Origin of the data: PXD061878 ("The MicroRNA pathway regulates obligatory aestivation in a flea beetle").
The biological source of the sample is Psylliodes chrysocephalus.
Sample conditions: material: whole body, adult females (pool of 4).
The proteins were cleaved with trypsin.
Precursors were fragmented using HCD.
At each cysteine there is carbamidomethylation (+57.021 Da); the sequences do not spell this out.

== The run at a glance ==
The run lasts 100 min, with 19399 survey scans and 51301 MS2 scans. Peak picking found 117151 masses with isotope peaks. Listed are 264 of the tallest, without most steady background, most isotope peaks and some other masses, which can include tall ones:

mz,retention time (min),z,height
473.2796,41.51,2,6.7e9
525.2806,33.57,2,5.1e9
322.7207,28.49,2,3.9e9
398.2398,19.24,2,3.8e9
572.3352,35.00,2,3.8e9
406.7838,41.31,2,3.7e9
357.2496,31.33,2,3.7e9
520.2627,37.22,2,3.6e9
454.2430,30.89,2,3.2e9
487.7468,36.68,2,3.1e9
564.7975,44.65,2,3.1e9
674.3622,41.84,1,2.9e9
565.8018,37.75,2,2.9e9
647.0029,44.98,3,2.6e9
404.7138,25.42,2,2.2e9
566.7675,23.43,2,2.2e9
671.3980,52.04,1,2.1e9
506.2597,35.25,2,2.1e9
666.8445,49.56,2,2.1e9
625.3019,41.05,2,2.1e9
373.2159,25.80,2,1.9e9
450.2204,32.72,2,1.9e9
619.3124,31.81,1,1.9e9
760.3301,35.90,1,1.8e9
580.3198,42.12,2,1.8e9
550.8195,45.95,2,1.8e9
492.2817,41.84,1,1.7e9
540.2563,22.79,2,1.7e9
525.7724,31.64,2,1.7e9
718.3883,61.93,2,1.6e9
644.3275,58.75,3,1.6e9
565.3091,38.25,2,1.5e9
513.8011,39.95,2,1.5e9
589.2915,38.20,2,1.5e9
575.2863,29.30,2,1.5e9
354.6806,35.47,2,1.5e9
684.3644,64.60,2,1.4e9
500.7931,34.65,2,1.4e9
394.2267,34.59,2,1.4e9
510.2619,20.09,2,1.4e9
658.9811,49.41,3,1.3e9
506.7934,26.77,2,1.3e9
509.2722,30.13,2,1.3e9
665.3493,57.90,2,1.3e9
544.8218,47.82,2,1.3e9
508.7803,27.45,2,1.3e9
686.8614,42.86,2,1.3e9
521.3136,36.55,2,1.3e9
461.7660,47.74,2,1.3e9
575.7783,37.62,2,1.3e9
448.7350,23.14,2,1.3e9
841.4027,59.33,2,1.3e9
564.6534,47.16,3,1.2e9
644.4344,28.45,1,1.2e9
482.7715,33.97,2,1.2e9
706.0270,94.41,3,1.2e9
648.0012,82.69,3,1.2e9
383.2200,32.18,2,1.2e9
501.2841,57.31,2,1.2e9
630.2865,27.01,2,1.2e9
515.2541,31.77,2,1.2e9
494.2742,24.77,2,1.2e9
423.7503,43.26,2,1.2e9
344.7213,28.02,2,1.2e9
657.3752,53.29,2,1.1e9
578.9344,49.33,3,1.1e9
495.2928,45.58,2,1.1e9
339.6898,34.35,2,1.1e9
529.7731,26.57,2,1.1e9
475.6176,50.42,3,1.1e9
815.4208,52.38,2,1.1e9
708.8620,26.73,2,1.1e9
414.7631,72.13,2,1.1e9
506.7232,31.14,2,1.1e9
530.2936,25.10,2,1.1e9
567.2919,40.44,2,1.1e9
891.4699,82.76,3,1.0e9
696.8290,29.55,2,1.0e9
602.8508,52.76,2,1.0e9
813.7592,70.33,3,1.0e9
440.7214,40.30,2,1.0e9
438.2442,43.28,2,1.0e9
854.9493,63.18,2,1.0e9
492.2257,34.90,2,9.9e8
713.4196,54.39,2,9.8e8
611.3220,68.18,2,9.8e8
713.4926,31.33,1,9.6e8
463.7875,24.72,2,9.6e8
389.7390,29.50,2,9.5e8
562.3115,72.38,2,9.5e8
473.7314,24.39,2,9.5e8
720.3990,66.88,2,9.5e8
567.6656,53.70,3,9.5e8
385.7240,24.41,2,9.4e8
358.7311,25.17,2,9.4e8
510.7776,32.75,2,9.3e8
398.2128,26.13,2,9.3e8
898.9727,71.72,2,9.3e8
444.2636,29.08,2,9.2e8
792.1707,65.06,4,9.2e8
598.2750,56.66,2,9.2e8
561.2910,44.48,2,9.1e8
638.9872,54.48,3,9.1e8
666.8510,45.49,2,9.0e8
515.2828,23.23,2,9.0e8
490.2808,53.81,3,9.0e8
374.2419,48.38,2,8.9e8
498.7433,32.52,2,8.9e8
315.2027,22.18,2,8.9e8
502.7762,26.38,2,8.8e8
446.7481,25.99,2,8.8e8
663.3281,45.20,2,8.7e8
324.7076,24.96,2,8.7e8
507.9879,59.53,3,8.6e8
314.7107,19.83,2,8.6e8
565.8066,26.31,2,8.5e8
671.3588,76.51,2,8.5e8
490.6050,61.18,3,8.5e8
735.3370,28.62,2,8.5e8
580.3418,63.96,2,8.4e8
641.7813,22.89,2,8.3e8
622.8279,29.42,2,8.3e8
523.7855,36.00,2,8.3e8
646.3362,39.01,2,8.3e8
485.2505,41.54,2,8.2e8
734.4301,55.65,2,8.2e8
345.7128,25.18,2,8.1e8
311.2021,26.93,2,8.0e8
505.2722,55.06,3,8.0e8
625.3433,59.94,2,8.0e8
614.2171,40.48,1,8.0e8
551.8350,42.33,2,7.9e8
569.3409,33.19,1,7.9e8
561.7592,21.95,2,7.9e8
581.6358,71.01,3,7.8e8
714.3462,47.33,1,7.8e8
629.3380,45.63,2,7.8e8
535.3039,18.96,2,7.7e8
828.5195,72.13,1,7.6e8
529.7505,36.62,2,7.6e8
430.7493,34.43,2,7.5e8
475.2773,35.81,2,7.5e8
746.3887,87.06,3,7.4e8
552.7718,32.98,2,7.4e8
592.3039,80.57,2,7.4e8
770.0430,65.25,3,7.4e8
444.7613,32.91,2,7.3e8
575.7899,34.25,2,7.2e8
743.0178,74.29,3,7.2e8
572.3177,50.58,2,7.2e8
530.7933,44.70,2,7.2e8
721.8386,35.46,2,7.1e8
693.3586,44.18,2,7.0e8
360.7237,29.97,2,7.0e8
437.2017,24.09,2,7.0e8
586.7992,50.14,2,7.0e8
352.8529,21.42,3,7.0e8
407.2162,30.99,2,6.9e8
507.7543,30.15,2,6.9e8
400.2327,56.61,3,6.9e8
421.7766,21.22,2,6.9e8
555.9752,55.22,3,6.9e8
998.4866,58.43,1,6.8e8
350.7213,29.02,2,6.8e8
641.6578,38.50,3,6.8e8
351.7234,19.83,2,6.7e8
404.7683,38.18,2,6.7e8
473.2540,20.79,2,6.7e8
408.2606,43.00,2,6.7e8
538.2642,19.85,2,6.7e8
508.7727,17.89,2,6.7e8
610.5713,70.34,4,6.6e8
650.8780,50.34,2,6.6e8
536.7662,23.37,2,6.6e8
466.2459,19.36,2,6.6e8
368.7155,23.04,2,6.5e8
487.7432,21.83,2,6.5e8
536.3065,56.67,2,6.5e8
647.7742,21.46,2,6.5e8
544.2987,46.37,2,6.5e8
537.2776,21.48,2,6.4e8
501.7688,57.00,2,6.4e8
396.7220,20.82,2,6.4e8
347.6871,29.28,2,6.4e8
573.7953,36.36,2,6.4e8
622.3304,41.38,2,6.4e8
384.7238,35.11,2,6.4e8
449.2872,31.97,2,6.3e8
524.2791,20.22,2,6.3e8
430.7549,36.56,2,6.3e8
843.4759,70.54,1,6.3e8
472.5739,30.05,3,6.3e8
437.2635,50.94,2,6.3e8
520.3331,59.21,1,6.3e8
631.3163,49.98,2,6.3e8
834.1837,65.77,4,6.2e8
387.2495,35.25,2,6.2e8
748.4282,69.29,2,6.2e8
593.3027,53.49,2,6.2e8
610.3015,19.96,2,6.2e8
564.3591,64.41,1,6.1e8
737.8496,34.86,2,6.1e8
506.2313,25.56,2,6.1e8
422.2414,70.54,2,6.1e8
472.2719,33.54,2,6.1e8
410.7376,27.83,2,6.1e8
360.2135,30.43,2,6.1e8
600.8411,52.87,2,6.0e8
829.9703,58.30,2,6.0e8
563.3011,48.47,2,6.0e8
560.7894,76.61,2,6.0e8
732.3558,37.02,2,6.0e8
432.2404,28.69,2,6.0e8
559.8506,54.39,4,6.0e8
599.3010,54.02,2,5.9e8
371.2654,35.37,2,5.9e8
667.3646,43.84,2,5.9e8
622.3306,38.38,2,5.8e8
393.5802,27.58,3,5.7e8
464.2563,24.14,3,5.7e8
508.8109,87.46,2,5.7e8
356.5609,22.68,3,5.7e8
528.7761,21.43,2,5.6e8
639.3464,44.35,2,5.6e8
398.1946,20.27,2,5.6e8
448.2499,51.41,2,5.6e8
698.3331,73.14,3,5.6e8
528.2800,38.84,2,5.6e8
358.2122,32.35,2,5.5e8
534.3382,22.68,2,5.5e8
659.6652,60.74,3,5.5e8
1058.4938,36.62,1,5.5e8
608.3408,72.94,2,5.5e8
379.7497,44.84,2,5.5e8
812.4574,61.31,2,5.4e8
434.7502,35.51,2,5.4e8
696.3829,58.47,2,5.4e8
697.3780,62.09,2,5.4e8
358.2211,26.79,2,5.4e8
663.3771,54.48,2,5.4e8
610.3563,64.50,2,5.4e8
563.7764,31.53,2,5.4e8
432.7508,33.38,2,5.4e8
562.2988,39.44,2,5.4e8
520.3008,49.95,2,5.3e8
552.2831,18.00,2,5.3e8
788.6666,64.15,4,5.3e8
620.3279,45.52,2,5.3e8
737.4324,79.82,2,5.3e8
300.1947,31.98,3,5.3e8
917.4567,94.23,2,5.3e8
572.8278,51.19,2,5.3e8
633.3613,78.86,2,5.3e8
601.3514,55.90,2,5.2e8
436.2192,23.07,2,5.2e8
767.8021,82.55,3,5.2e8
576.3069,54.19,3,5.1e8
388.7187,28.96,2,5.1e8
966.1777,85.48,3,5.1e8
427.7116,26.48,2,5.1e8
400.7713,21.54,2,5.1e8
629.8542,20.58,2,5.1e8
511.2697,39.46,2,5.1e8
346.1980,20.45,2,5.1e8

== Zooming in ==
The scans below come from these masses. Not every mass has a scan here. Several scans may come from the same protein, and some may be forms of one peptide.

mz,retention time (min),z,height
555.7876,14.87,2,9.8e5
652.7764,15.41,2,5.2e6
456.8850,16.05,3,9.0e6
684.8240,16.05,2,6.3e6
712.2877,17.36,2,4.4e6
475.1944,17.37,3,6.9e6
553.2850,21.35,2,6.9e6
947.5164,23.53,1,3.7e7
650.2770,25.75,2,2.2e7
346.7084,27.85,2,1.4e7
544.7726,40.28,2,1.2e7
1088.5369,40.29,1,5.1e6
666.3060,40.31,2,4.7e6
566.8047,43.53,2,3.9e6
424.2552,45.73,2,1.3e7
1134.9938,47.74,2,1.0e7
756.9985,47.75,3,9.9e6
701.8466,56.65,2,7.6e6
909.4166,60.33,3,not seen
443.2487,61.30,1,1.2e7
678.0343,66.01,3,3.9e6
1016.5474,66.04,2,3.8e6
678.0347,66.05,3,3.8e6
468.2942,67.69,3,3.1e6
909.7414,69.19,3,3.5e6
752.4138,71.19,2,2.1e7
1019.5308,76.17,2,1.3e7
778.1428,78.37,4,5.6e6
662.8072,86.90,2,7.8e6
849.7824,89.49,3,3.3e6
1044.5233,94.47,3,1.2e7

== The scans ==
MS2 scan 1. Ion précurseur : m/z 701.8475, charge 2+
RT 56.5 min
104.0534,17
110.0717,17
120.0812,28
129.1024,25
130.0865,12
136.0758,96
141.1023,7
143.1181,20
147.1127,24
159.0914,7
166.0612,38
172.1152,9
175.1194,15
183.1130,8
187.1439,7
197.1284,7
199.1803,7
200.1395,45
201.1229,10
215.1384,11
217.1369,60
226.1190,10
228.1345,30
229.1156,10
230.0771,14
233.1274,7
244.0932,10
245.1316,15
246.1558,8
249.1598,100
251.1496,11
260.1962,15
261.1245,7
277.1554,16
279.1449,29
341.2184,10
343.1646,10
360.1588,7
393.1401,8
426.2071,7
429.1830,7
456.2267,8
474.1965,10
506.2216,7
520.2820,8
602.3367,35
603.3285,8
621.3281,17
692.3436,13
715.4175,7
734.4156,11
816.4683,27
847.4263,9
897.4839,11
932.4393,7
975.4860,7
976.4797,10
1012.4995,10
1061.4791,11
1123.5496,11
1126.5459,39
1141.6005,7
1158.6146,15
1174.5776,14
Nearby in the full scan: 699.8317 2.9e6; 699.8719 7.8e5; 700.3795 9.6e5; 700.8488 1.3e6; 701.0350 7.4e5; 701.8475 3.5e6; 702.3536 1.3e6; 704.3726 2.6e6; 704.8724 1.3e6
Interpretation: YINDYITMELK [99%]
From: Exocyst complex component 5 (PSYICH_LOCUS10865, A0A9P0D519)
Peak labels: 249.1598 is a2; 136.0758 is Y immonium; 1126.5459 is y9; 129.1024 is y1-H2O; 147.1127 is y1; 621.3281 is y5; 104.0534 is M immonium; 277.1554 is b2; 260.1962 is y2; 130.0865 is y1-NH3; 897.4839 is y7; 734.4156 is y6; 1012.4995 is y8; 520.2820 is y4; 393.1401 is internal NDY; 603.3285 is y5-H2O; 506.2216 is b4

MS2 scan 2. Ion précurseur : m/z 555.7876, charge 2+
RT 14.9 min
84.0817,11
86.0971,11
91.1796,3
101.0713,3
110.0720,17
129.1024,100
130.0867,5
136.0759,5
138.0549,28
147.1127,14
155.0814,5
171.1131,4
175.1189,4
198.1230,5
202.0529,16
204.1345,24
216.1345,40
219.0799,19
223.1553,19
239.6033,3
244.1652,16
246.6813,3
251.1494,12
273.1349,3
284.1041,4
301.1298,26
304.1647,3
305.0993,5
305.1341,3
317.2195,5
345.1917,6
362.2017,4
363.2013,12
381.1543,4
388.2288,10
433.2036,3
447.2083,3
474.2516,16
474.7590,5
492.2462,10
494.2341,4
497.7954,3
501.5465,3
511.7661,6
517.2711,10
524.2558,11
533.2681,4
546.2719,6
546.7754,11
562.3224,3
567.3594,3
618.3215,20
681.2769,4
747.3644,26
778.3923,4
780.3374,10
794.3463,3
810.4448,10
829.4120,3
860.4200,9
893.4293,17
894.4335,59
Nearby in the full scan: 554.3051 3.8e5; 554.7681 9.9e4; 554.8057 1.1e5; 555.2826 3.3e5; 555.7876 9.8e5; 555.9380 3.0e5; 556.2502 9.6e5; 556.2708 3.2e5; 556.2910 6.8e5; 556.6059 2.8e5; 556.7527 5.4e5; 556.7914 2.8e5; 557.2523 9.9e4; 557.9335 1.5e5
Interpretation: YHNEHIIGK [95%]
From: NADP-dependent oxidoreductase domain-containing protein (PSYICH_LOCUS7033, A0A9P0CTL1)
Peak labels: 129.1024 is y1-H2O; 301.1298 is b2; 204.1345 is y2; 110.0720 is H immonium; 474.2516 is y8^2; 147.1127 is y1; 86.0971 is L/I immonium; 84.0817 is K-NH3 immonium; 546.7754 is precursor-H2O^2; 810.4448 is y7; 317.2195 is y3; 130.0867 is y1-NH3; 136.0759 is Y immonium; 494.2341 is internal NEHI; 681.2769 is b5; 381.1543 is internal HNE; 273.1349 is a2; 794.3463 is b6; 567.3594 is y5
Probably mixed in: SKFETEAAAR, 2+, precursor 555.28. Ions: 175.1189 is y1; 216.1345 is b2; 363.2013 is b3; 388.2288 is y4; 492.2462 is b4; 517.2711 is y5; 618.3215 is y6; 747.3644 is y7; 894.4335 is y8

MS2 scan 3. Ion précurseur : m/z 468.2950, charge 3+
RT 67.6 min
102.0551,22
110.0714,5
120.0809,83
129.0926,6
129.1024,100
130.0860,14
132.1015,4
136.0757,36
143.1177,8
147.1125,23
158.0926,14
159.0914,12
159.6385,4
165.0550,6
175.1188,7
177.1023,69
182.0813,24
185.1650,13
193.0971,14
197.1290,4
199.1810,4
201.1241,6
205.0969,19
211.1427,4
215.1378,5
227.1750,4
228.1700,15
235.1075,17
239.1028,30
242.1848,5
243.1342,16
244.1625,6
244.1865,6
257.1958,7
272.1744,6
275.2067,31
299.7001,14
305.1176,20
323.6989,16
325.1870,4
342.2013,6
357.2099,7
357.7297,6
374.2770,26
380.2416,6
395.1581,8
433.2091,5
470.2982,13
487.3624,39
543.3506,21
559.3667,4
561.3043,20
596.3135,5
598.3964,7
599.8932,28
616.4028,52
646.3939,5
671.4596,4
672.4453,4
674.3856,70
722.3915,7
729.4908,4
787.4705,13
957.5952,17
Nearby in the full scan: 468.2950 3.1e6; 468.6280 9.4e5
Interpretation: GFLKDLLELVKK [99%]
From: EF-hand domain-containing protein (PSYICH_LOCUS15127, A0A9P0D7R5)
Peak labels: 129.1024 is y1-H2O; 120.0809 is F immonium; 674.3856 is b6; 177.1023 is a2; 616.4028 is y5; 487.3624 is y4; 275.2067 is y2; 599.8932 is y10^2; 374.2770 is y3; 147.1125 is y1; 102.0551 is E immonium; 543.3506 is y9^2; 561.3043 is b5; 205.0969 is b2; 957.5952 is y8; 243.1342 is internal LE; 228.1700 is internal VK; 130.0860 is y1-NH3; 299.7001 is y5-H2O^2; 787.4705 is b7; 470.2982 is y8-H2O^2; 257.1958 is y2-H2O; 598.3964 is y5-H2O; 342.2013 is internal DLL; 244.1865 is y4^2; 242.1848 is internal LK; 646.3939 is a6; 215.1378 is internal LE-CO; 199.1810 is internal LL-CO; 729.4908 is y6; 227.1750 is internal LL

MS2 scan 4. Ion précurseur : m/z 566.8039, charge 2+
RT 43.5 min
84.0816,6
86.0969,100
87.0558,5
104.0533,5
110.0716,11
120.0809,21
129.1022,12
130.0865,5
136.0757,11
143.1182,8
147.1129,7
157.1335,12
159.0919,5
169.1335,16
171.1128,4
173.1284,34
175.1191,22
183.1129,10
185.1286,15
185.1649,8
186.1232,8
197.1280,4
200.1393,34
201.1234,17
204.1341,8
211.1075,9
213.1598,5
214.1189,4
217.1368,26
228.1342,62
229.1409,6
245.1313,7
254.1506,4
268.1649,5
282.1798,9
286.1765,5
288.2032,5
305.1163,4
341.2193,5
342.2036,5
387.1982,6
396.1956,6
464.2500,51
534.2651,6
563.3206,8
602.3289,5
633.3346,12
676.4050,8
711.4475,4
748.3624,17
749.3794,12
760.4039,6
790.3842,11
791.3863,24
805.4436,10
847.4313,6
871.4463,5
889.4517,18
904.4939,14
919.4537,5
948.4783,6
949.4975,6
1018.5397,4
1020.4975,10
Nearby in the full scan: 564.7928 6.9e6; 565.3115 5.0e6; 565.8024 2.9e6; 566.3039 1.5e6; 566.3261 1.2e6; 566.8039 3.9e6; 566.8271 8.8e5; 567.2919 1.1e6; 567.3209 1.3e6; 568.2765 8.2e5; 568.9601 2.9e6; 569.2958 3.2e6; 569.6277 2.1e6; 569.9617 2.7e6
Interpretation: LATVDVFPDR [99%]
From: NADP-dependent oxidoreductase domain-containing protein (PSYICH_LOCUS7033, A0A9P0CTL1)
Peak labels: 86.0969 is L/I immonium; 175.1191 is y1; 120.0809 is F immonium; 748.3624 is y6; 185.1286 is b2; 633.3346 is y5; 157.1335 is a2; 534.2651 is y4; 847.4313 is y7; 948.4783 is y8; 387.1982 is y3; 268.1649 is b3-H2O; 286.1765 is b3

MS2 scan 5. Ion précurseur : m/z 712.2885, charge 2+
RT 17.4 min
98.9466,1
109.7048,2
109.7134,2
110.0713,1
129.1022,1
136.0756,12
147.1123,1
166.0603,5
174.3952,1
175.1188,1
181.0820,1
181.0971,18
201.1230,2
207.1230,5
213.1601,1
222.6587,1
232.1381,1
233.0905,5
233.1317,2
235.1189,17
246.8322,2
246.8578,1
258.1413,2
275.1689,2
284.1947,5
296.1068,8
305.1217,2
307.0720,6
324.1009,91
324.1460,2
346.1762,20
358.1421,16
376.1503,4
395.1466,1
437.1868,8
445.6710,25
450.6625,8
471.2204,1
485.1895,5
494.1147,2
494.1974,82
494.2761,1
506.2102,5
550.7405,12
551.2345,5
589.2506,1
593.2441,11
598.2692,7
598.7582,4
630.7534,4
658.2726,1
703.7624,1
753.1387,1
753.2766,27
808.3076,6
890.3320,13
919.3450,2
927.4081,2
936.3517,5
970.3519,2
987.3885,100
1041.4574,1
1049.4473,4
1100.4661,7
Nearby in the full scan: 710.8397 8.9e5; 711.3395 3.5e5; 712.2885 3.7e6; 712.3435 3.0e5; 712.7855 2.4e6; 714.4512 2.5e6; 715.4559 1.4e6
Interpretation: YCIPHCSGGCGR [99%]
From: EGF-like domain-containing protein (PSYICH_LOCUS12196, A0A9P0CZZ8)
Peak labels: 987.3885 is y9; 324.1009 is b2; 494.1974 is y9^2; 753.2766 is y7; 445.6710 is y8^2; 235.1189 is internal PH; 890.3320 is y8; 550.7405 is y10^2; 136.0756 is Y immonium; 593.2441 is y6; 296.1068 is a2; 437.1868 is b3; 1100.4661 is y10; 506.2102 is y5; 485.1895 is y9-H2O^2; 207.1230 is internal PH-CO; 630.7534 is y11^2; 970.3519 is y9-NH3; 232.1381 is y2; 110.0713 is H immonium; 395.1466 is internal PHC; 175.1188 is y1

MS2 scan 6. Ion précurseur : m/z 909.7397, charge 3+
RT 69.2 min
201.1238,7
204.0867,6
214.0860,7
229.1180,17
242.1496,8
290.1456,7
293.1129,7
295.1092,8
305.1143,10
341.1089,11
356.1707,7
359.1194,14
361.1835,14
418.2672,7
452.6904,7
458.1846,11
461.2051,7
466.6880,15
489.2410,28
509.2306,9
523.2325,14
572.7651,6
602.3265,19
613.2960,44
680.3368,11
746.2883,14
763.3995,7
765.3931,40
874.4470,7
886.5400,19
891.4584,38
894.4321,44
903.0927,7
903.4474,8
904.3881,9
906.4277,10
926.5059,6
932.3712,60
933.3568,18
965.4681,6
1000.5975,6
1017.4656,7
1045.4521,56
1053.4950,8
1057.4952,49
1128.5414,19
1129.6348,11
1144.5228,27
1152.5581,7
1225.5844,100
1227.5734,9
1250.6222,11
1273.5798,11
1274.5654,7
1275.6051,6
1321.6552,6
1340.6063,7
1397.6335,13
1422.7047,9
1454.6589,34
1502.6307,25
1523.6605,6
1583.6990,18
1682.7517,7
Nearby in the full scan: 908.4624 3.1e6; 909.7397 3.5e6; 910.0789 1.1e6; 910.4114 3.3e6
Interpretation: FAHN[+0.9840]GSMWIVEGGDPAYEYIQADR [90%]
From: Alcohol dehydrogenase (PSYICH_LOCUS8576, A0A9P0CYU8)
Peak labels: 1225.5844 is y10; 932.3712 is b8; 1045.4521 is b9; 1057.4952 is y8; 613.2960 is y10^2; 894.4321 is y7; 765.3931 is y6; 1454.6589 is y13; 489.2410 is y4; 1144.5228 is b10; 1502.6307 is b14; 602.3265 is y5; 1128.5414 is y9; 1583.6990 is y14; 229.1180 is internal VE; 466.6880 is b8^2; 523.2325 is b9^2; 359.1194 is internal EGGD; 746.2883 is b7; 361.1835 is y3; 1397.6335 is y12; 1273.5798 is b11; 242.1496 is internal IQ; 1340.6063 is y11; 290.1456 is y2; 1682.7517 is y15; 461.2051 is internal PAYE; 201.1238 is internal VE-CO; 1017.4656 is a9; 356.1707 is b3; 293.1129 is internal YE; 572.7651 is b10^2

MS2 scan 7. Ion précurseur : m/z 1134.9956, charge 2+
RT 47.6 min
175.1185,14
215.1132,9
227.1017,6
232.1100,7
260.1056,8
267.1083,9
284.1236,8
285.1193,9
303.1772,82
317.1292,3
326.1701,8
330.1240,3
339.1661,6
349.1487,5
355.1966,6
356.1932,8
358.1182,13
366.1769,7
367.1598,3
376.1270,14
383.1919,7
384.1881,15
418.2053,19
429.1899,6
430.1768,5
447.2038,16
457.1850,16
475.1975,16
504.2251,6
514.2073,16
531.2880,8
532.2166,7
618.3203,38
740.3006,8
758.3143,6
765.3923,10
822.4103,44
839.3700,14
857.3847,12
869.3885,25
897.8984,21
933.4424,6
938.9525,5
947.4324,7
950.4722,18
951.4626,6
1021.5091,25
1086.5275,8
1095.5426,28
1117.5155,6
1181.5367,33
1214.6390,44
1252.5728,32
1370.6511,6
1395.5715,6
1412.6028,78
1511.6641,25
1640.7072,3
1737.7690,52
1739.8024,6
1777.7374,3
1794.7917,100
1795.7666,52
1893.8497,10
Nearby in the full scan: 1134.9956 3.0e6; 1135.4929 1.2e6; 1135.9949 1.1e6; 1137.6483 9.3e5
Interpretation: GGTCVGPEVCACAQGFSLDQR [99%]
From: EGF-like domain-containing protein (PSYICH_LOCUS12196, A0A9P0CZZ8)
Peak labels: 1794.7917 is y16; 303.1772 is y2; 1412.6028 is y12; 1737.7690 is y15; 822.4103 is y7; 618.3203 is y5; 1181.5367 is y10; 1252.5728 is y11; 1021.5091 is y9; 869.3885 is y15^2; 1511.6641 is y13; 897.8984 is y16^2; 418.2053 is y3; 950.4722 is y8; 514.2073 is b6-H2O; 457.1850 is b5-H2O; 475.1975 is b5; 447.2038 is a5; 839.3700 is b9-H2O; 175.1185 is y1; 376.1270 is b4; 358.1182 is b4-H2O; 857.3847 is b9; 765.3923 is y6; 1893.8497 is y17; 740.3006 is b8-H2O; 326.1701 is internal PEV; 284.1236 is internal GPE; 260.1056 is internal CV; 531.2880 is y4; 947.4324 is y17^2; 383.1919 is internal VGPE; 532.2166 is b6; 232.1100 is internal CV-CO; 504.2251 is a6; 758.3143 is b8; 933.4424 is y8-NH3; 227.1017 is internal PE; 1395.5715 is y12-NH3; 1640.7072 is y14; 317.1292 is internal CVG

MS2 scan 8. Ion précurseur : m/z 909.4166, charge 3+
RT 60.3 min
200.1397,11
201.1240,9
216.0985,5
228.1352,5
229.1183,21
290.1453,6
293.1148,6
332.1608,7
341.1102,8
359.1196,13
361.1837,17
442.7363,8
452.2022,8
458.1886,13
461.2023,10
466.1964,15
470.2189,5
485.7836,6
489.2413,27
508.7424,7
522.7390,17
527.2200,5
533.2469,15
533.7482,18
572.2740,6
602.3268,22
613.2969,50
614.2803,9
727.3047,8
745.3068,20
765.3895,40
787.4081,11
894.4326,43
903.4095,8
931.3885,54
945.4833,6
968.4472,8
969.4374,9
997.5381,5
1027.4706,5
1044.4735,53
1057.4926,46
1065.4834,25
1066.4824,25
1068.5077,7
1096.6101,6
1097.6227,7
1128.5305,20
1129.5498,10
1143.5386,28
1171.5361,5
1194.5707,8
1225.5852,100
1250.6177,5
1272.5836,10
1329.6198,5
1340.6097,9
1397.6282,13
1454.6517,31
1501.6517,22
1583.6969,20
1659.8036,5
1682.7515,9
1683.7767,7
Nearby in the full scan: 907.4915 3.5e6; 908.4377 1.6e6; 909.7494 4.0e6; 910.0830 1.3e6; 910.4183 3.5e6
Relative to scan 6, the neutral mass is about 0.97 Da lighter. Shared peaks include scan 6's y9, y10, y10^2, y11, y12, y13, y14 and y15. Moved by the same mass, divided by the ion's charge: scan 6's b7 to 745.3068, b8 to 931.3885, b8^2 to 466.1964, b9 to 1044.4735, b9^2 to 522.7390.
Interpretation: FAHNGSMWIVEGGDPAYEYIQADR [99%]
From: Alcohol dehydrogenase (PSYICH_LOCUS8576, A0A9P0CYU8)
Peak labels: 1225.5852 is y10; 931.3885 is b8; 1044.4735 is b9; 613.2969 is y10^2; 1057.4926 is y8; 894.4326 is y7; 765.3895 is y6; 1454.6517 is y13; 1143.5386 is b10; 489.2413 is y4; 602.3268 is y5; 1501.6517 is b14; 229.1183 is internal VE; 1583.6969 is y14; 745.3068 is b7; 1128.5305 is y9; 361.1837 is y3; 522.7390 is b9^2; 466.1964 is b8^2; 359.1196 is internal EGGD; 1397.6282 is y12; 461.2023 is internal PAYE; 1272.5836 is b11; 1340.6097 is y11; 201.1240 is internal VE-CO; 1682.7515 is y15; 452.2022 is b4-H2O; 727.3047 is b7-H2O; 903.4095 is precursor-H2O^3; 332.1608 is internal PAY; 290.1453 is y2; 572.2740 is b10^2; 293.1148 is internal YE; 470.2189 is b4

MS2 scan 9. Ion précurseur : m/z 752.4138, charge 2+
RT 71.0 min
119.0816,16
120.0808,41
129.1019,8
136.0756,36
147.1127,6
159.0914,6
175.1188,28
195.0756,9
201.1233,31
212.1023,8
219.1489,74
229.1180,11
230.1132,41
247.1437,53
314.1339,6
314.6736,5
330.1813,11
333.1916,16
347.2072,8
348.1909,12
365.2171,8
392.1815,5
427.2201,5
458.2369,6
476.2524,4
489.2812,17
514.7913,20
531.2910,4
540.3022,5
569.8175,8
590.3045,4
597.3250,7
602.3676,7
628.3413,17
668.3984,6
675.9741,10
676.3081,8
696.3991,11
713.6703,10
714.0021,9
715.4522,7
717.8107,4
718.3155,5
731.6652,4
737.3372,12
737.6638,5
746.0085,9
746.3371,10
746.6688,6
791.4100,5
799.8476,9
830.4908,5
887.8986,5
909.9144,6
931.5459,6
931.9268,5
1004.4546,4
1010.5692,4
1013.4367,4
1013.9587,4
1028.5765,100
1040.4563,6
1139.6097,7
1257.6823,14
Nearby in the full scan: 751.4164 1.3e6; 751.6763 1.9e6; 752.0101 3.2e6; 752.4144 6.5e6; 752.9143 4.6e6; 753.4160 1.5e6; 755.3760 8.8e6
Interpretation: FVTQPTDLLGVWK [99%]
From: NADP-dependent oxidoreductase domain-containing protein (PSYICH_LOCUS7033, A0A9P0CTL1)
Peak labels: 1028.5765 is y9; 219.1489 is a2; 247.1437 is b2; 230.1132 is internal TQ; 120.0808 is F immonium; 201.1233 is internal VT; 514.7913 is y9^2; 489.2812 is y4; 333.1916 is y2; 1257.6823 is y11; 348.1909 is b3; 229.1180 is internal DL; 330.1813 is b3-H2O; 212.1023 is internal TQ-H2O; 569.8175 is y10-H2O^2; 129.1019 is y1-H2O; 602.3676 is y5; 1139.6097 is y10-NH3; 715.4522 is y6; 597.3250 is internal PTDLLG; 159.0914 is W immonium; 147.1127 is y1; 458.2369 is b4-H2O; 314.1339 is internal PTD; 427.2201 is internal PTDL; 540.3022 is internal PTDLL; 1010.5692 is y9-H2O; 476.2524 is b4

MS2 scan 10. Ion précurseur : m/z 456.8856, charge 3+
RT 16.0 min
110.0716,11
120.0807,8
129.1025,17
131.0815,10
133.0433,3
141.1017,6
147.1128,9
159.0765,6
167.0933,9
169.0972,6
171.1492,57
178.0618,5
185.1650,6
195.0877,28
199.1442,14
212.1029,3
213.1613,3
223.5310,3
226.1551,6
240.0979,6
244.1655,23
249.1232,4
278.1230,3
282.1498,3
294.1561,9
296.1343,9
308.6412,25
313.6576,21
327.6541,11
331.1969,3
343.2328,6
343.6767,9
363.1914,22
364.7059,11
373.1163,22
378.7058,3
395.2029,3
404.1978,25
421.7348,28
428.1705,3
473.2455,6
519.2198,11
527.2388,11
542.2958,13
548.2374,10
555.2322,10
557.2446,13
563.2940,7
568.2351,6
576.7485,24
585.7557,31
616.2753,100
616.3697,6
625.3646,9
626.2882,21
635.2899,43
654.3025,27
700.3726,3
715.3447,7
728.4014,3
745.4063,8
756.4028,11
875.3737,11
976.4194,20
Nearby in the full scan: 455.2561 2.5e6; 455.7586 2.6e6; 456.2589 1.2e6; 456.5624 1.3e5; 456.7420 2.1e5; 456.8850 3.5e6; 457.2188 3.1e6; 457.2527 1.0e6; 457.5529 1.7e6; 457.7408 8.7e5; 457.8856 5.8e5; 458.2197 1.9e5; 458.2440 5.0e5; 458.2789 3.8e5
Interpretation: VVGHTCVPDCPK [99%]
From: EGF-like domain-containing protein (PSYICH_LOCUS12196, A0A9P0CZZ8)
Peak labels: 616.2753 is y5; 171.1492 is a2; 635.2899 is y11^2; 585.7557 is y10^2; 195.0877 is internal GH; 654.3025 is b6; 308.6412 is y5^2; 404.1978 is y3; 576.7485 is y10-H2O^2; 244.1655 is y2; 373.1163 is internal PDC; 626.2882 is y11-H2O^2; 976.4194 is y8; 129.1025 is y1-H2O; 199.1442 is b2; 557.2446 is y9^2; 110.0716 is H immonium; 875.3737 is y7; 519.2198 is y4; 327.6541 is b6^2; 548.2374 is y9-H2O^2; 294.1561 is internal VGH; 167.0933 is internal GH-CO; 147.1128 is y1; 296.1343 is internal GHT; 715.3447 is y6; 226.1551 is y2-H2O; 278.1230 is internal GHT-H2O; 133.0433 is C(cam) immonium; 395.2029 is internal VGHT

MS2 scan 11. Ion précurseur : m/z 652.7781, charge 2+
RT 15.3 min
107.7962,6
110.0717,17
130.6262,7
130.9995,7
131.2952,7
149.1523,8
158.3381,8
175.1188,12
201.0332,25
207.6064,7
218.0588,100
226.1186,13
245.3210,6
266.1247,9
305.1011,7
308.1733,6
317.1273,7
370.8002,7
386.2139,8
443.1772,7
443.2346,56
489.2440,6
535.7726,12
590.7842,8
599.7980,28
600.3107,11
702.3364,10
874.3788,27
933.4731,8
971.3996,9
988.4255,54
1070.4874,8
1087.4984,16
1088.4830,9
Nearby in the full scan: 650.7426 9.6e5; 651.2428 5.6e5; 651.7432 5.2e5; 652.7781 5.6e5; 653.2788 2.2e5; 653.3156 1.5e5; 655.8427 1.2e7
Interpretation: GCVNGDCVGPNR [99%]
From: EGF-like domain-containing protein (PSYICH_LOCUS12196, A0A9P0CZZ8)
Peak labels: 218.0588 is b2; 443.2346 is y4; 988.4255 is y9; 874.3788 is y8; 1087.4984 is y10; 175.1188 is y1; 702.3364 is y6; 971.3996 is y9-NH3; 386.2139 is y3; 317.1273 is b3

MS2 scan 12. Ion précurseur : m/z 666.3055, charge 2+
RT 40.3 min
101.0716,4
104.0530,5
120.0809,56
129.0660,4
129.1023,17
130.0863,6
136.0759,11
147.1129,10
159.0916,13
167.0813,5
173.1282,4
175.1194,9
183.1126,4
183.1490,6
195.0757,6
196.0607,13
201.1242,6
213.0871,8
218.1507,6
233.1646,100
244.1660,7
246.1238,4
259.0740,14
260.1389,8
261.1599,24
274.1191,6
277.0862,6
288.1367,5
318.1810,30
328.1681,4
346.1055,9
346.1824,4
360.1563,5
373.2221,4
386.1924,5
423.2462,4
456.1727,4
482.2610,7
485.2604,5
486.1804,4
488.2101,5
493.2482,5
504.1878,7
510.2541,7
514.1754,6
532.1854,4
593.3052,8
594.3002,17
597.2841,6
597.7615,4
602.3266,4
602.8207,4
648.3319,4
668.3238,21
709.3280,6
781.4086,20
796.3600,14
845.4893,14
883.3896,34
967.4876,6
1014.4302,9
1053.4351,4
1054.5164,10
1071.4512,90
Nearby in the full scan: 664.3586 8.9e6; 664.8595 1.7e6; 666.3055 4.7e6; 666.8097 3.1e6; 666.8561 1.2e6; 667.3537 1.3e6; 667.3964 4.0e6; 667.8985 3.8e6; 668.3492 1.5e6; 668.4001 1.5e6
Interpretation: FIGMSSDTFGNR [99%]
From: ENTH domain-containing protein (PSYICH_LOCUS4101, A0A9P0CNY9)
Peak labels: 233.1646 is a2; 1071.4512 is y10; 120.0809 is F immonium; 883.3896 is y8; 318.1810 is b3; 261.1599 is b2; 594.3002 is y5; 796.3600 is y7; 1014.4302 is y9; 175.1194 is y1; 709.3280 is y6; 104.0530 is M immonium; 493.2482 is y4; 346.1824 is y3; 1053.4351 is y10-H2O

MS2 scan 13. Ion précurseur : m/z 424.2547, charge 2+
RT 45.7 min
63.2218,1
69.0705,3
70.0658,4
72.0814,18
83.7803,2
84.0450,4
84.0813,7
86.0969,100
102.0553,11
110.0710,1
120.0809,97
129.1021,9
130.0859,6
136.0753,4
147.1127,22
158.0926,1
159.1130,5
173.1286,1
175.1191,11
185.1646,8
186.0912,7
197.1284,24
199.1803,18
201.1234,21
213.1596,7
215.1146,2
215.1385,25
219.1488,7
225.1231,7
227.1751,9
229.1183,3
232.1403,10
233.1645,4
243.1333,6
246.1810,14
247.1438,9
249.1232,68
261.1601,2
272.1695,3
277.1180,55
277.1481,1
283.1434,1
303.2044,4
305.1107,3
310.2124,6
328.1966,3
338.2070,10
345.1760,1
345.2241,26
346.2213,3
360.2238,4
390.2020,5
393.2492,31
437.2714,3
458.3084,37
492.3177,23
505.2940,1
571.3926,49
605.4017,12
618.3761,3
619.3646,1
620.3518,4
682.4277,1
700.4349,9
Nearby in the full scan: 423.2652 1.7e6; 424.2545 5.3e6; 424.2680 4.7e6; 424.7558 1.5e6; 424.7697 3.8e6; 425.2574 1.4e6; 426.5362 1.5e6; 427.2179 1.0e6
Interpretation: FEIILGR [90%]
Peak labels: 86.0969 is L/I immonium; 120.0809 is F immonium; 249.1232 is a2; 277.1180 is b2; 571.3926 is y5; 458.3084 is y4; 345.2241 is y3; 215.1385 is internal EI-CO; 199.1803 is internal II-CO; 175.1191 is y1; 102.0553 is E immonium; 232.1403 is y2; 227.1751 is internal II; 700.4349 is y6; 225.1231 is internal EI-H2O; 243.1333 is internal EI; 390.2020 is b3; 84.0450 is E-H2O immonium; 328.1966 is y3-NH3; 215.1146 is y2-NH3; 158.0926 is y1-NH3; 682.4277 is y6-H2O

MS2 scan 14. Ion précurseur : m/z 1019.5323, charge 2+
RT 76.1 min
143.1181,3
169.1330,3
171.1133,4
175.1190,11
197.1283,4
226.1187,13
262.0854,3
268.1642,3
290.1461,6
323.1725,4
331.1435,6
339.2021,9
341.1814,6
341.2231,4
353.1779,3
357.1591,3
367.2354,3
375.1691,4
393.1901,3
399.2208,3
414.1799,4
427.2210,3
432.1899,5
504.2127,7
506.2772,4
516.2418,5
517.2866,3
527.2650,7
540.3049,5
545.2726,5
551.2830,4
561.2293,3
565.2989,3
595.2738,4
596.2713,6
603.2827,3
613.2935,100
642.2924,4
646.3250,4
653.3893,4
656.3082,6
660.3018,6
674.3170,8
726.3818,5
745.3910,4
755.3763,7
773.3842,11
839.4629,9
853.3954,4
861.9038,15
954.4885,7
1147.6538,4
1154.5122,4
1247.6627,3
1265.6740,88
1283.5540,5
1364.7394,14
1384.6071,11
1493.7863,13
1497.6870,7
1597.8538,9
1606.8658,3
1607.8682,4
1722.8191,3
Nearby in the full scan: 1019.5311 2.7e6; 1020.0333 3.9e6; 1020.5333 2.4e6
Interpretation: GICTLEVPTIDLIPPEDR [99%]
From: EGF-like domain-containing protein (PSYICH_LOCUS12196, A0A9P0CZZ8)
Peak labels: 613.2935 is y5; 1265.6740 is y11; 1364.7394 is y12; 1493.7863 is y13; 175.1190 is y1; 773.3842 is b7; 839.4629 is y7; 674.3170 is b6; 504.2127 is internal CTLE; 755.3763 is b7-H2O; 954.4885 is y8; 527.2650 is b5-H2O; 596.2713 is y5-NH3; 656.3082 is b6-H2O; 331.1435 is b3; 290.1461 is y2; 432.1899 is b4; 726.3818 is y6; 540.3049 is internal PTIDL; 516.2418 is y4; 545.2726 is b5; 745.3910 is a7; 414.1799 is b4-H2O; 646.3250 is a6; 171.1133 is b2; 197.1283 is internal VP; 653.3893 is internal PTIDLI; 375.1691 is internal ICT; 1607.8682 is y14 iso1; 427.2210 is internal EVPT; 143.1181 is a2; 169.1330 is internal VP-CO; 262.0854 is internal CT; 1606.8658 is y14; 357.1591 is internal ICT-H2O; 1247.6627 is y11-H2O

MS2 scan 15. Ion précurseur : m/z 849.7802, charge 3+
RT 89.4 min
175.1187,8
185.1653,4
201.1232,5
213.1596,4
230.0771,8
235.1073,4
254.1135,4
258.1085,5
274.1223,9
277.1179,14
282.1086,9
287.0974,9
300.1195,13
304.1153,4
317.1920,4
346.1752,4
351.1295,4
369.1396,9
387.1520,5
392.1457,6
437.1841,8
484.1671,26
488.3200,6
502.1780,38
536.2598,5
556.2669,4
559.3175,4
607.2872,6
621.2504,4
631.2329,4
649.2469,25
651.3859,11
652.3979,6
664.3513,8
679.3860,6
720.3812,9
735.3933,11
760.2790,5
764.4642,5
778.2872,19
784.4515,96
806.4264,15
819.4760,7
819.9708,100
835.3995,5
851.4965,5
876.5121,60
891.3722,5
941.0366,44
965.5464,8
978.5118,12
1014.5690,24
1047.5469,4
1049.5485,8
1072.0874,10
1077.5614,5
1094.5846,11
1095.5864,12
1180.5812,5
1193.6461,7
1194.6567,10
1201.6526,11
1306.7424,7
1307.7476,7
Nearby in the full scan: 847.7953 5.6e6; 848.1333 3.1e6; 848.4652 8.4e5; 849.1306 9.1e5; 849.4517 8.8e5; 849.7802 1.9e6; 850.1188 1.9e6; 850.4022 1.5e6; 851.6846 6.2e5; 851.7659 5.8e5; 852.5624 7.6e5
Interpretation: QSTSDFEIAPLRPLGDFILEAAR selected as M+1 [85%]; alternatively Q[+0.9840]STSDFEIAPLRPLGDFILEAAR [10%]
The extra dalton could be deamidation or an isotope peak.
From: PRA1 family protein (PSYICH_LOCUS12599, A0A9P0D4Q0)
Peak labels (best match): 819.9708 is y15^2; 784.4515 is y14^2; 876.5121 is y16^2; 941.0366 is y17^2; 502.1780 is b5-NH3; 649.2469 is b6-NH3; 1014.5690 is y18^2; 778.2872 is b7-NH3; 277.1179 is internal FE; 300.1195 is b3-NH3; 1201.6526 is y11; 1072.0874 is y19^2; 175.1187 is y1; 819.4760 is y7; 392.1457 is internal DFE; 679.3860 is y12^2; 891.3722 is b8-NH3; 387.1520 is b4-NH3; 317.1920 is y3; 559.3175 is y5; 304.1153 is internal TSD

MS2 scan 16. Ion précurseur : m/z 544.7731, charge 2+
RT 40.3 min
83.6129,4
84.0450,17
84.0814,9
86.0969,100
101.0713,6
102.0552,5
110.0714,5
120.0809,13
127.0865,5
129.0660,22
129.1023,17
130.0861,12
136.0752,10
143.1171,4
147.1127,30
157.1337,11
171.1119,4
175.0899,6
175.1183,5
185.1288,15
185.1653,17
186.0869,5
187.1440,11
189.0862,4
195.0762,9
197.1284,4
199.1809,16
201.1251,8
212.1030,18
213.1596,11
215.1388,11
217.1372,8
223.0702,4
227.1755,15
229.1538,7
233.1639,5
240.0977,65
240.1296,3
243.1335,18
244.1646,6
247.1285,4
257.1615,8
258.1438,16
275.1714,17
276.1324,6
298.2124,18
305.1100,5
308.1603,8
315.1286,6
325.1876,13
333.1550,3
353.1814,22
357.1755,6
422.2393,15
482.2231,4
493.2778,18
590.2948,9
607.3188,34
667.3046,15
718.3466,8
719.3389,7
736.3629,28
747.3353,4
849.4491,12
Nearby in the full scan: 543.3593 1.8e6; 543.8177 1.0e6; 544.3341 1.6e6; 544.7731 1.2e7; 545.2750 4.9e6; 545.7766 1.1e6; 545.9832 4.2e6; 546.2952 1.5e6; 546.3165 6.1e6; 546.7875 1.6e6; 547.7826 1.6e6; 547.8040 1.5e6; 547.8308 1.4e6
Interpretation: [-17.0265]-QQLENAFQK [99%]
From: Alcohol dehydrogenase (PSYICH_LOCUS8576, A0A9P0CYU8)
Peak labels: 86.0969 is L/I immonium; 240.0977 is b2; 607.3188 is y5; 147.1127 is y1; 736.3629 is y6; 353.1814 is b3; 243.1335 is internal LE; 493.2778 is y4; 212.1030 is a2; 84.0450 is a1; 129.1023 is y1-H2O; 275.1714 is y2; 258.1438 is y2-NH3; 422.2393 is y3; 667.3046 is b6; 120.0809 is F immonium; 325.1876 is a3; 849.4491 is y7; 130.0861 is y1-NH3; 215.1388 is internal LE-CO; 590.2948 is y5-NH3; 84.0814 is K-NH3 immonium; 257.1615 is y2-H2O; 718.3466 is y6-H2O; 719.3389 is y6-NH3; 357.1755 is internal LEN; 101.0713 is Q immonium; 315.1286 is internal ENA; 276.1324 is internal FQ; 102.0552 is E immonium; 186.0869 is internal NA; 223.0702 is b2-NH3; 482.2231 is b4; 333.1550 is internal NAF

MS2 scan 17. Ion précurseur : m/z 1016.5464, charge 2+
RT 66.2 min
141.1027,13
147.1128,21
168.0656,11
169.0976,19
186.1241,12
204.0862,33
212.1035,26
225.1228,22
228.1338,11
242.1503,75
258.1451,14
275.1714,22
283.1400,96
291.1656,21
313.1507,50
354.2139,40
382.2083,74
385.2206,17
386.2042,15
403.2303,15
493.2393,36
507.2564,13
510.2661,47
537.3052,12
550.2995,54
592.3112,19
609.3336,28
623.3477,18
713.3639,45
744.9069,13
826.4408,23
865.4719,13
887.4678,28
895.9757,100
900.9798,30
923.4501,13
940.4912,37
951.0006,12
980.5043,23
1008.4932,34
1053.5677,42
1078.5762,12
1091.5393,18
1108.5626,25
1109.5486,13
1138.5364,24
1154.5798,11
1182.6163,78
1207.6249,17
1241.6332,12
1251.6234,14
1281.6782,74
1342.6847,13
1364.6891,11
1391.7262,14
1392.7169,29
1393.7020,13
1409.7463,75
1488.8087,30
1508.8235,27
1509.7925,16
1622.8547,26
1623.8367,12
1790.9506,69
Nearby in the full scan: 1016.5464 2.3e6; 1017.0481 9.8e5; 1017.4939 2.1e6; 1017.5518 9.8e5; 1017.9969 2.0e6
Interpretation: IQPANVQVELNLYFQQK [99%]
From: NADP-dependent oxidoreductase domain-containing protein (PSYICH_LOCUS7033, A0A9P0CTL1)
Peak labels: 895.9757 is y15^2; 283.1400 is internal PAN; 1182.6163 is y9; 242.1503 is b2; 1409.7463 is y11; 382.2083 is internal PANV; 1281.6782 is y10; 1790.9506 is y15; 550.2995 is y4; 510.2661 is internal PANVQ; 713.3639 is y5; 1053.5677 is y8; 940.4912 is y7; 1392.7169 is y11-NH3; 609.3336 is internal PANVQV; 887.4678 is y15-NH3^2; 1508.8235 is y12; 1622.8547 is y13; 826.4408 is y6; 225.1228 is b2-NH3; 275.1714 is y2; 147.1128 is y1; 169.0976 is internal PA; 623.3477 is b6; 385.2206 is y3-H2O; 403.2303 is y3; 386.2042 is y3-NH3; 258.1451 is y2-NH3; 1391.7262 is y11-H2O; 141.1027 is internal PA-CO; 507.2564 is b5-NH3; 951.0006 is y16-H2O^2; 228.1338 is internal VQ

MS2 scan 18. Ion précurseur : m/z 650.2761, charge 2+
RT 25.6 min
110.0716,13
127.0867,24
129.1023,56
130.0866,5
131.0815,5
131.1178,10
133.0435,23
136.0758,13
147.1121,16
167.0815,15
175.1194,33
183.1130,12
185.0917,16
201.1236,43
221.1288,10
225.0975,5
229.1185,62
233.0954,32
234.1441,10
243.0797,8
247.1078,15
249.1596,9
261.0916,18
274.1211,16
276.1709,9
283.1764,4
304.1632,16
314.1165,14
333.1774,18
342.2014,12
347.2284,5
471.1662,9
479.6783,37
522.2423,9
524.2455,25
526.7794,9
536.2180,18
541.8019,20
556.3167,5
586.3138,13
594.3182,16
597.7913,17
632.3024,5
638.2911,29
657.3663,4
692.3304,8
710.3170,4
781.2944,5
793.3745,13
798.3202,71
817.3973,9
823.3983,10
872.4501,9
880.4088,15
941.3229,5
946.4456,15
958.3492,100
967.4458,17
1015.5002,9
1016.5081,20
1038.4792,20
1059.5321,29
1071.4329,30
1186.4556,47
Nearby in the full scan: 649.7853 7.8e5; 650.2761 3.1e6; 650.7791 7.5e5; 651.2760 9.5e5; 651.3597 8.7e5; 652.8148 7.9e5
Interpretation: IDICCNGYER [99%]
From: EGF-like domain-containing protein (PSYICH_LOCUS12196, A0A9P0CZZ8)
Peak labels: 958.3492 is y7; 798.3202 is y6; 229.1185 is b2; 1186.4556 is y9; 201.1236 is a2; 479.6783 is y7^2; 175.1194 is y1; 1071.4329 is y8; 638.2911 is y5; 524.2455 is y4; 133.0435 is C(cam) immonium; 536.2180 is y8^2; 304.1632 is y2; 274.1211 is internal IC; 136.0758 is Y immonium; 342.2014 is b3; 471.1662 is y7-NH3^2; 941.3229 is y7-NH3; 781.2944 is y6-NH3

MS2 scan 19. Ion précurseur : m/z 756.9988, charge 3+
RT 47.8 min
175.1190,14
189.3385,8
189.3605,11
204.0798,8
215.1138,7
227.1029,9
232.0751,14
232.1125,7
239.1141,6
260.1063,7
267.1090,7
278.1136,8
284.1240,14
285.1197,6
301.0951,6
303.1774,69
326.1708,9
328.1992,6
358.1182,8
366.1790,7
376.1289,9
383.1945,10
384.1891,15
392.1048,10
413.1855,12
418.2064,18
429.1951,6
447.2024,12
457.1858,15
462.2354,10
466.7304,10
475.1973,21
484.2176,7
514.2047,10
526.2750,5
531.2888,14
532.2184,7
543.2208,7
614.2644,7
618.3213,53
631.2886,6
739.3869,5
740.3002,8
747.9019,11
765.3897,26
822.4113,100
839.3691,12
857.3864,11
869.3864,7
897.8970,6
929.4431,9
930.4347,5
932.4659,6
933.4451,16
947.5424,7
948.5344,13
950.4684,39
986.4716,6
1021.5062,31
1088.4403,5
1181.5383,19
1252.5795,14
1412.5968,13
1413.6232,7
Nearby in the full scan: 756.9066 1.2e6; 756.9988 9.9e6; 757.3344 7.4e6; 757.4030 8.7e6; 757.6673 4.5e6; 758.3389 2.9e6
Same neutral mass as scan 7, in a different charge state and at about the same time. The peaks in common include scan 7's y7, y8, y9, y10, y11, y12, y15^2 and y16^2.
Interpretation: GGTCVGPEVCACAQGFSLDQR [99%]
From: EGF-like domain-containing protein (PSYICH_LOCUS12196, A0A9P0CZZ8)
Peak labels: 822.4113 is y7; 303.1774 is y2; 618.3213 is y5; 950.4684 is y8; 1021.5062 is y9; 765.3897 is y6; 475.1973 is b5; 1181.5383 is y10; 418.2064 is y3; 933.4451 is y8-NH3; 457.1858 is b5-H2O; 531.2888 is y4; 284.1240 is internal GPE; 1252.5795 is y11; 232.0751 is internal CA; 175.1190 is y1; 1412.5968 is y12; 447.2024 is a5; 839.3691 is b9-H2O; 857.3864 is b9; 514.2047 is b6-H2O; 383.1945 is y6^2; 392.1048 is internal CAC; 466.7304 is y8-H2O^2; 376.1289 is b4; 227.1029 is internal PE; 326.1708 is internal PEV; 204.0798 is internal CA-CO; 740.3002 is b8-H2O; 358.1182 is b4-H2O; 532.2184 is b6; 869.3864 is y15^2; 260.1063 is internal CV; 232.1125 is internal CV-CO; 897.8970 is y16^2; 932.4659 is y8-H2O; 1088.4403 is b11

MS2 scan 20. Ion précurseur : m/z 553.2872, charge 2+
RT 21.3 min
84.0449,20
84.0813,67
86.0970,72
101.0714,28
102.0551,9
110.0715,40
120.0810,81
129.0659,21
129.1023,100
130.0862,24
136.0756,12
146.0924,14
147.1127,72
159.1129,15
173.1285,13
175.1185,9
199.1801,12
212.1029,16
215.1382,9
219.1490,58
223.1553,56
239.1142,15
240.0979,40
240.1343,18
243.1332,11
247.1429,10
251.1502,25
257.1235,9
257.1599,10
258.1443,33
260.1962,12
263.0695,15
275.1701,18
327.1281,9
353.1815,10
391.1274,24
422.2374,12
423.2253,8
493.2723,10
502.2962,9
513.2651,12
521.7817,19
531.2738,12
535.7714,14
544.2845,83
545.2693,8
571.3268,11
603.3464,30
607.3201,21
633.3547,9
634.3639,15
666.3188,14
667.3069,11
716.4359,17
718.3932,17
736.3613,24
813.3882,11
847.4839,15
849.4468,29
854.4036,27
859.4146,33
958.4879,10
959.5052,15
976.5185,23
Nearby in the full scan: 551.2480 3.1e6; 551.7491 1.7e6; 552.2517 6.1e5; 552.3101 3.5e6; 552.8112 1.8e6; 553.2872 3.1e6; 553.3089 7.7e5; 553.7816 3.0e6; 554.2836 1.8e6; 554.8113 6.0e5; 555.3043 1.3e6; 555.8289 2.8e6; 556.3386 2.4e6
Relative to scan 16, the neutral mass is about 17.03 Da heavier. The peaks in common include that scan's y1, y2, y3, y4, y5, y6 and y7. Moved by the same mass: scan 16's b2 to 257.1235.
Interpretation: QQLENAFQK [99%]
From: Alcohol dehydrogenase (PSYICH_LOCUS8576, A0A9P0CYU8)
Peak labels: 129.1023 is y1-H2O; 544.2845 is precursor-H2O^2; 120.0810 is F immonium; 147.1127 is y1; 86.0970 is L/I immonium; 84.0813 is K-NH3 immonium; 240.0979 is b2-NH3; 258.1443 is y2-NH3; 849.4468 is y7; 101.0714 is a1; 736.3613 is y6; 130.0862 is y1-NH3; 607.3201 is y5; 84.0449 is E-H2O immonium; 275.1701 is y2; 959.5052 is y8-H2O; 239.1142 is b2-H2O; 666.3188 is b6-H2O; 422.2374 is y3; 243.1332 is internal LE; 667.3069 is b6-NH3; 813.3882 is b7-H2O; 353.1815 is b3-NH3; 493.2723 is y4; 247.1429 is y4^2; 257.1599 is y2-H2O; 215.1382 is internal LE-CO; 257.1235 is b2; 102.0551 is E immonium

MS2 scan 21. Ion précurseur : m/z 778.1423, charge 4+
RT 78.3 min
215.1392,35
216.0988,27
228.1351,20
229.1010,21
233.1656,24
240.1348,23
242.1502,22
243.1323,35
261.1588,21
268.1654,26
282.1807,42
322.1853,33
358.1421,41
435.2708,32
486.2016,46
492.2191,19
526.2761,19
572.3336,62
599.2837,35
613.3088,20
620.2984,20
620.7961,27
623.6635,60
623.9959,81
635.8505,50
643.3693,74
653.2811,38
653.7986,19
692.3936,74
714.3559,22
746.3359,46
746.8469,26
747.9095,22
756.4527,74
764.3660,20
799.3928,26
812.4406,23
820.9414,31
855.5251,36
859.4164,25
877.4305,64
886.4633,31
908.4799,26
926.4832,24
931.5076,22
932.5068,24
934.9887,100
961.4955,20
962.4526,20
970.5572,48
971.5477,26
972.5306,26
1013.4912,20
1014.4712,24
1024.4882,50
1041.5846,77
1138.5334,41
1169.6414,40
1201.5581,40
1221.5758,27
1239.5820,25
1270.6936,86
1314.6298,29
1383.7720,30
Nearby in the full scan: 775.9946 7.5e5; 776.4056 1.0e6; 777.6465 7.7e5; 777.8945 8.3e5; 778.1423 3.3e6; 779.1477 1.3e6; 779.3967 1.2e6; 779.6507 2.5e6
Interpretation: no confident match

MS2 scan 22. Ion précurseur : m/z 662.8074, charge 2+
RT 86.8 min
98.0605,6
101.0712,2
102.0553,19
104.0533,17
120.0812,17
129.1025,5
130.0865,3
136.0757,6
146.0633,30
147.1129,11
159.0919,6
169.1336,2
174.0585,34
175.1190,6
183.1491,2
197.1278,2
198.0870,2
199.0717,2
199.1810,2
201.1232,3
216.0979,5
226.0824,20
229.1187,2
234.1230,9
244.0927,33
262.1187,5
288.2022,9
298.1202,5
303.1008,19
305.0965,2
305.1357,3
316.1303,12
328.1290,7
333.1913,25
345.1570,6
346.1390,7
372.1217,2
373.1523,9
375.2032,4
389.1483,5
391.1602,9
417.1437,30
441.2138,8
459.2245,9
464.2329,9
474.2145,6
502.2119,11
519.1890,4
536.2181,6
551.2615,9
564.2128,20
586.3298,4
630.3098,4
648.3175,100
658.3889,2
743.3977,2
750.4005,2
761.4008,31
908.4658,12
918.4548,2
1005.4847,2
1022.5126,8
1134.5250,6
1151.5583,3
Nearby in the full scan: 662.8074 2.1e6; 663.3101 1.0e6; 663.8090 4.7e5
Interpretation: [+42.0106]-MENFLPSMWK [99%]
From: ENTH domain-containing protein (PSYICH_LOCUS4101, A0A9P0CNY9)
Peak labels: 648.3175 is y5; 174.0585 is b1; 244.0927 is internal EN; 761.4008 is y6; 146.0633 is a1; 417.1437 is b3; 333.1913 is y2; 564.2128 is b4; 226.0824 is internal EN-H2O; 303.1008 is b2; 102.0553 is E immonium; 120.0812 is F immonium; 104.0533 is M immonium; 908.4658 is y7; 316.1303 is internal PSM; 147.1129 is y1; 502.2119 is internal PSMW; 464.2329 is y3; 551.2615 is y4; 391.1602 is internal ENF; 234.1230 is internal NF-CO; 373.1523 is internal ENF-H2O; 1022.5126 is y8; 159.0919 is W immonium; 536.2181 is a4; 1134.5250 is y9-NH3; 216.0979 is internal EN-CO; 298.1202 is internal PSM-H2O; 262.1187 is internal NF; 389.1483 is a3; 129.1025 is y1-H2O; 375.2032 is internal NFL; 630.3098 is y5-H2O; 130.0865 is y1-NH3; 1151.5583 is y9; 1005.4847 is y8-NH3; 743.3977 is y6-H2O

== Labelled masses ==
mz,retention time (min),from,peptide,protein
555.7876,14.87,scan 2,YHNEHIIGK,NADP-dependent oxidoreductase domain-containing protein (A0A9P0CTL1)
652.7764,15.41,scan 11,GCVNGDCVGPNR,EGF-like domain-containing protein (A0A9P0CZZ8)
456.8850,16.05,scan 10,VVGHTCVPDCPK,EGF-like domain-containing protein (A0A9P0CZZ8)
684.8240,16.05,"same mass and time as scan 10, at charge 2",VVGHTCVPDCPK,EGF-like domain-containing protein (A0A9P0CZZ8)
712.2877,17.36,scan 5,YCIPHCSGGCGR,EGF-like domain-containing protein (A0A9P0CZZ8)
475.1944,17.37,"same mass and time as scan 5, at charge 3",YCIPHCSGGCGR,EGF-like domain-containing protein (A0A9P0CZZ8)
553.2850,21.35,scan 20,QQLENAFQK,Alcohol dehydrogenase (A0A9P0CYU8)
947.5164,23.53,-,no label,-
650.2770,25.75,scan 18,IDICCNGYER,EGF-like domain-containing protein (A0A9P0CZZ8)
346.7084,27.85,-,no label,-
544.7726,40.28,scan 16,[-17.0265]-QQLENAFQK,Alcohol dehydrogenase (A0A9P0CYU8)
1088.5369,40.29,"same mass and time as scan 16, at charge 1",[-17.0265]-QQLENAFQK,Alcohol dehydrogenase (A0A9P0CYU8)
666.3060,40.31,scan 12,FIGMSSDTFGNR,ENTH domain-containing protein (A0A9P0CNY9)
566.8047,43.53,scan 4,LATVDVFPDR,NADP-dependent oxidoreductase domain-containing protein (A0A9P0CTL1)
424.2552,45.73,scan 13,FEIILGR,-
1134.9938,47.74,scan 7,GGTCVGPEVCACAQGFSLDQR,EGF-like domain-containing protein (A0A9P0CZZ8)
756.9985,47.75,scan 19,GGTCVGPEVCACAQGFSLDQR,EGF-like domain-containing protein (A0A9P0CZZ8)
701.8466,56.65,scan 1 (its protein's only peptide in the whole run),YINDYITMELK,Exocyst complex component 5 (A0A9P0D519) (rests on one peptide)
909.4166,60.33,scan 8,FAHNGSMWIVEGGDPAYEYIQADR,Alcohol dehydrogenase (A0A9P0CYU8)
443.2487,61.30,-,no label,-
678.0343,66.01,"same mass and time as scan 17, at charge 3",IQPANVQVELNLYFQQK,NADP-dependent oxidoreductase domain-containing protein (A0A9P0CTL1)
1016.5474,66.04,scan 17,IQPANVQVELNLYFQQK,NADP-dependent oxidoreductase domain-containing protein (A0A9P0CTL1)
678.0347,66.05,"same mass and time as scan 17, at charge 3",IQPANVQVELNLYFQQK,NADP-dependent oxidoreductase domain-containing protein (A0A9P0CTL1)
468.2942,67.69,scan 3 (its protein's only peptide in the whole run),GFLKDLLELVKK,EF-hand domain-containing protein (A0A9P0D7R5) (rests on one peptide)
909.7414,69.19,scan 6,FAHN[+0.9840]GSMWIVEGGDPAYEYIQADR,Alcohol dehydrogenase (A0A9P0CYU8)
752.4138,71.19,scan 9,FVTQPTDLLGVWK,NADP-dependent oxidoreductase domain-containing protein (A0A9P0CTL1)
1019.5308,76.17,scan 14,GICTLEVPTIDLIPPEDR,EGF-like domain-containing protein (A0A9P0CZZ8)
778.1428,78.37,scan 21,no label,-
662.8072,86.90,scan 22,[+42.0106]-MENFLPSMWK,ENTH domain-containing protein (A0A9P0CNY9)
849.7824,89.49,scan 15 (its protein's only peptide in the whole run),QSTSDFEIAPLRPLGDFILEAAR selected as M+1,PRA1 family protein (A0A9P0D4Q0) (rests on one peptide)
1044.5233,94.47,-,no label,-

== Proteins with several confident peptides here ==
- Scans 2, 4, 9 and 17: 4 peptides of NADP-dependent oxidoreductase domain-containing protein (PSYICH_LOCUS7033, A0A9P0CTL1). These scans cover residues 66-74, 96-105, 140-152 and 185-201 of its 336 residues.
- Scans 5, 7, 10, 11, 14, 18 and 19: 6 peptides of EGF-like domain-containing protein (PSYICH_LOCUS12196, A0A9P0CZZ8). These scans cover residues 39-56, 73-82, 156-188 and 219-242 of its 352 residues.
- Scans 6, 8, 16 and 20: 2 peptides of Alcohol dehydrogenase (PSYICH_LOCUS8576, A0A9P0CYU8). These scans cover residues 72-80 and 238-261 of its 272 residues.
- Scans 12 and 22: 2 peptides of ENTH domain-containing protein (PSYICH_LOCUS4101, A0A9P0CNY9). These scans cover residues 1-10 and 163-174 of its 573 residues.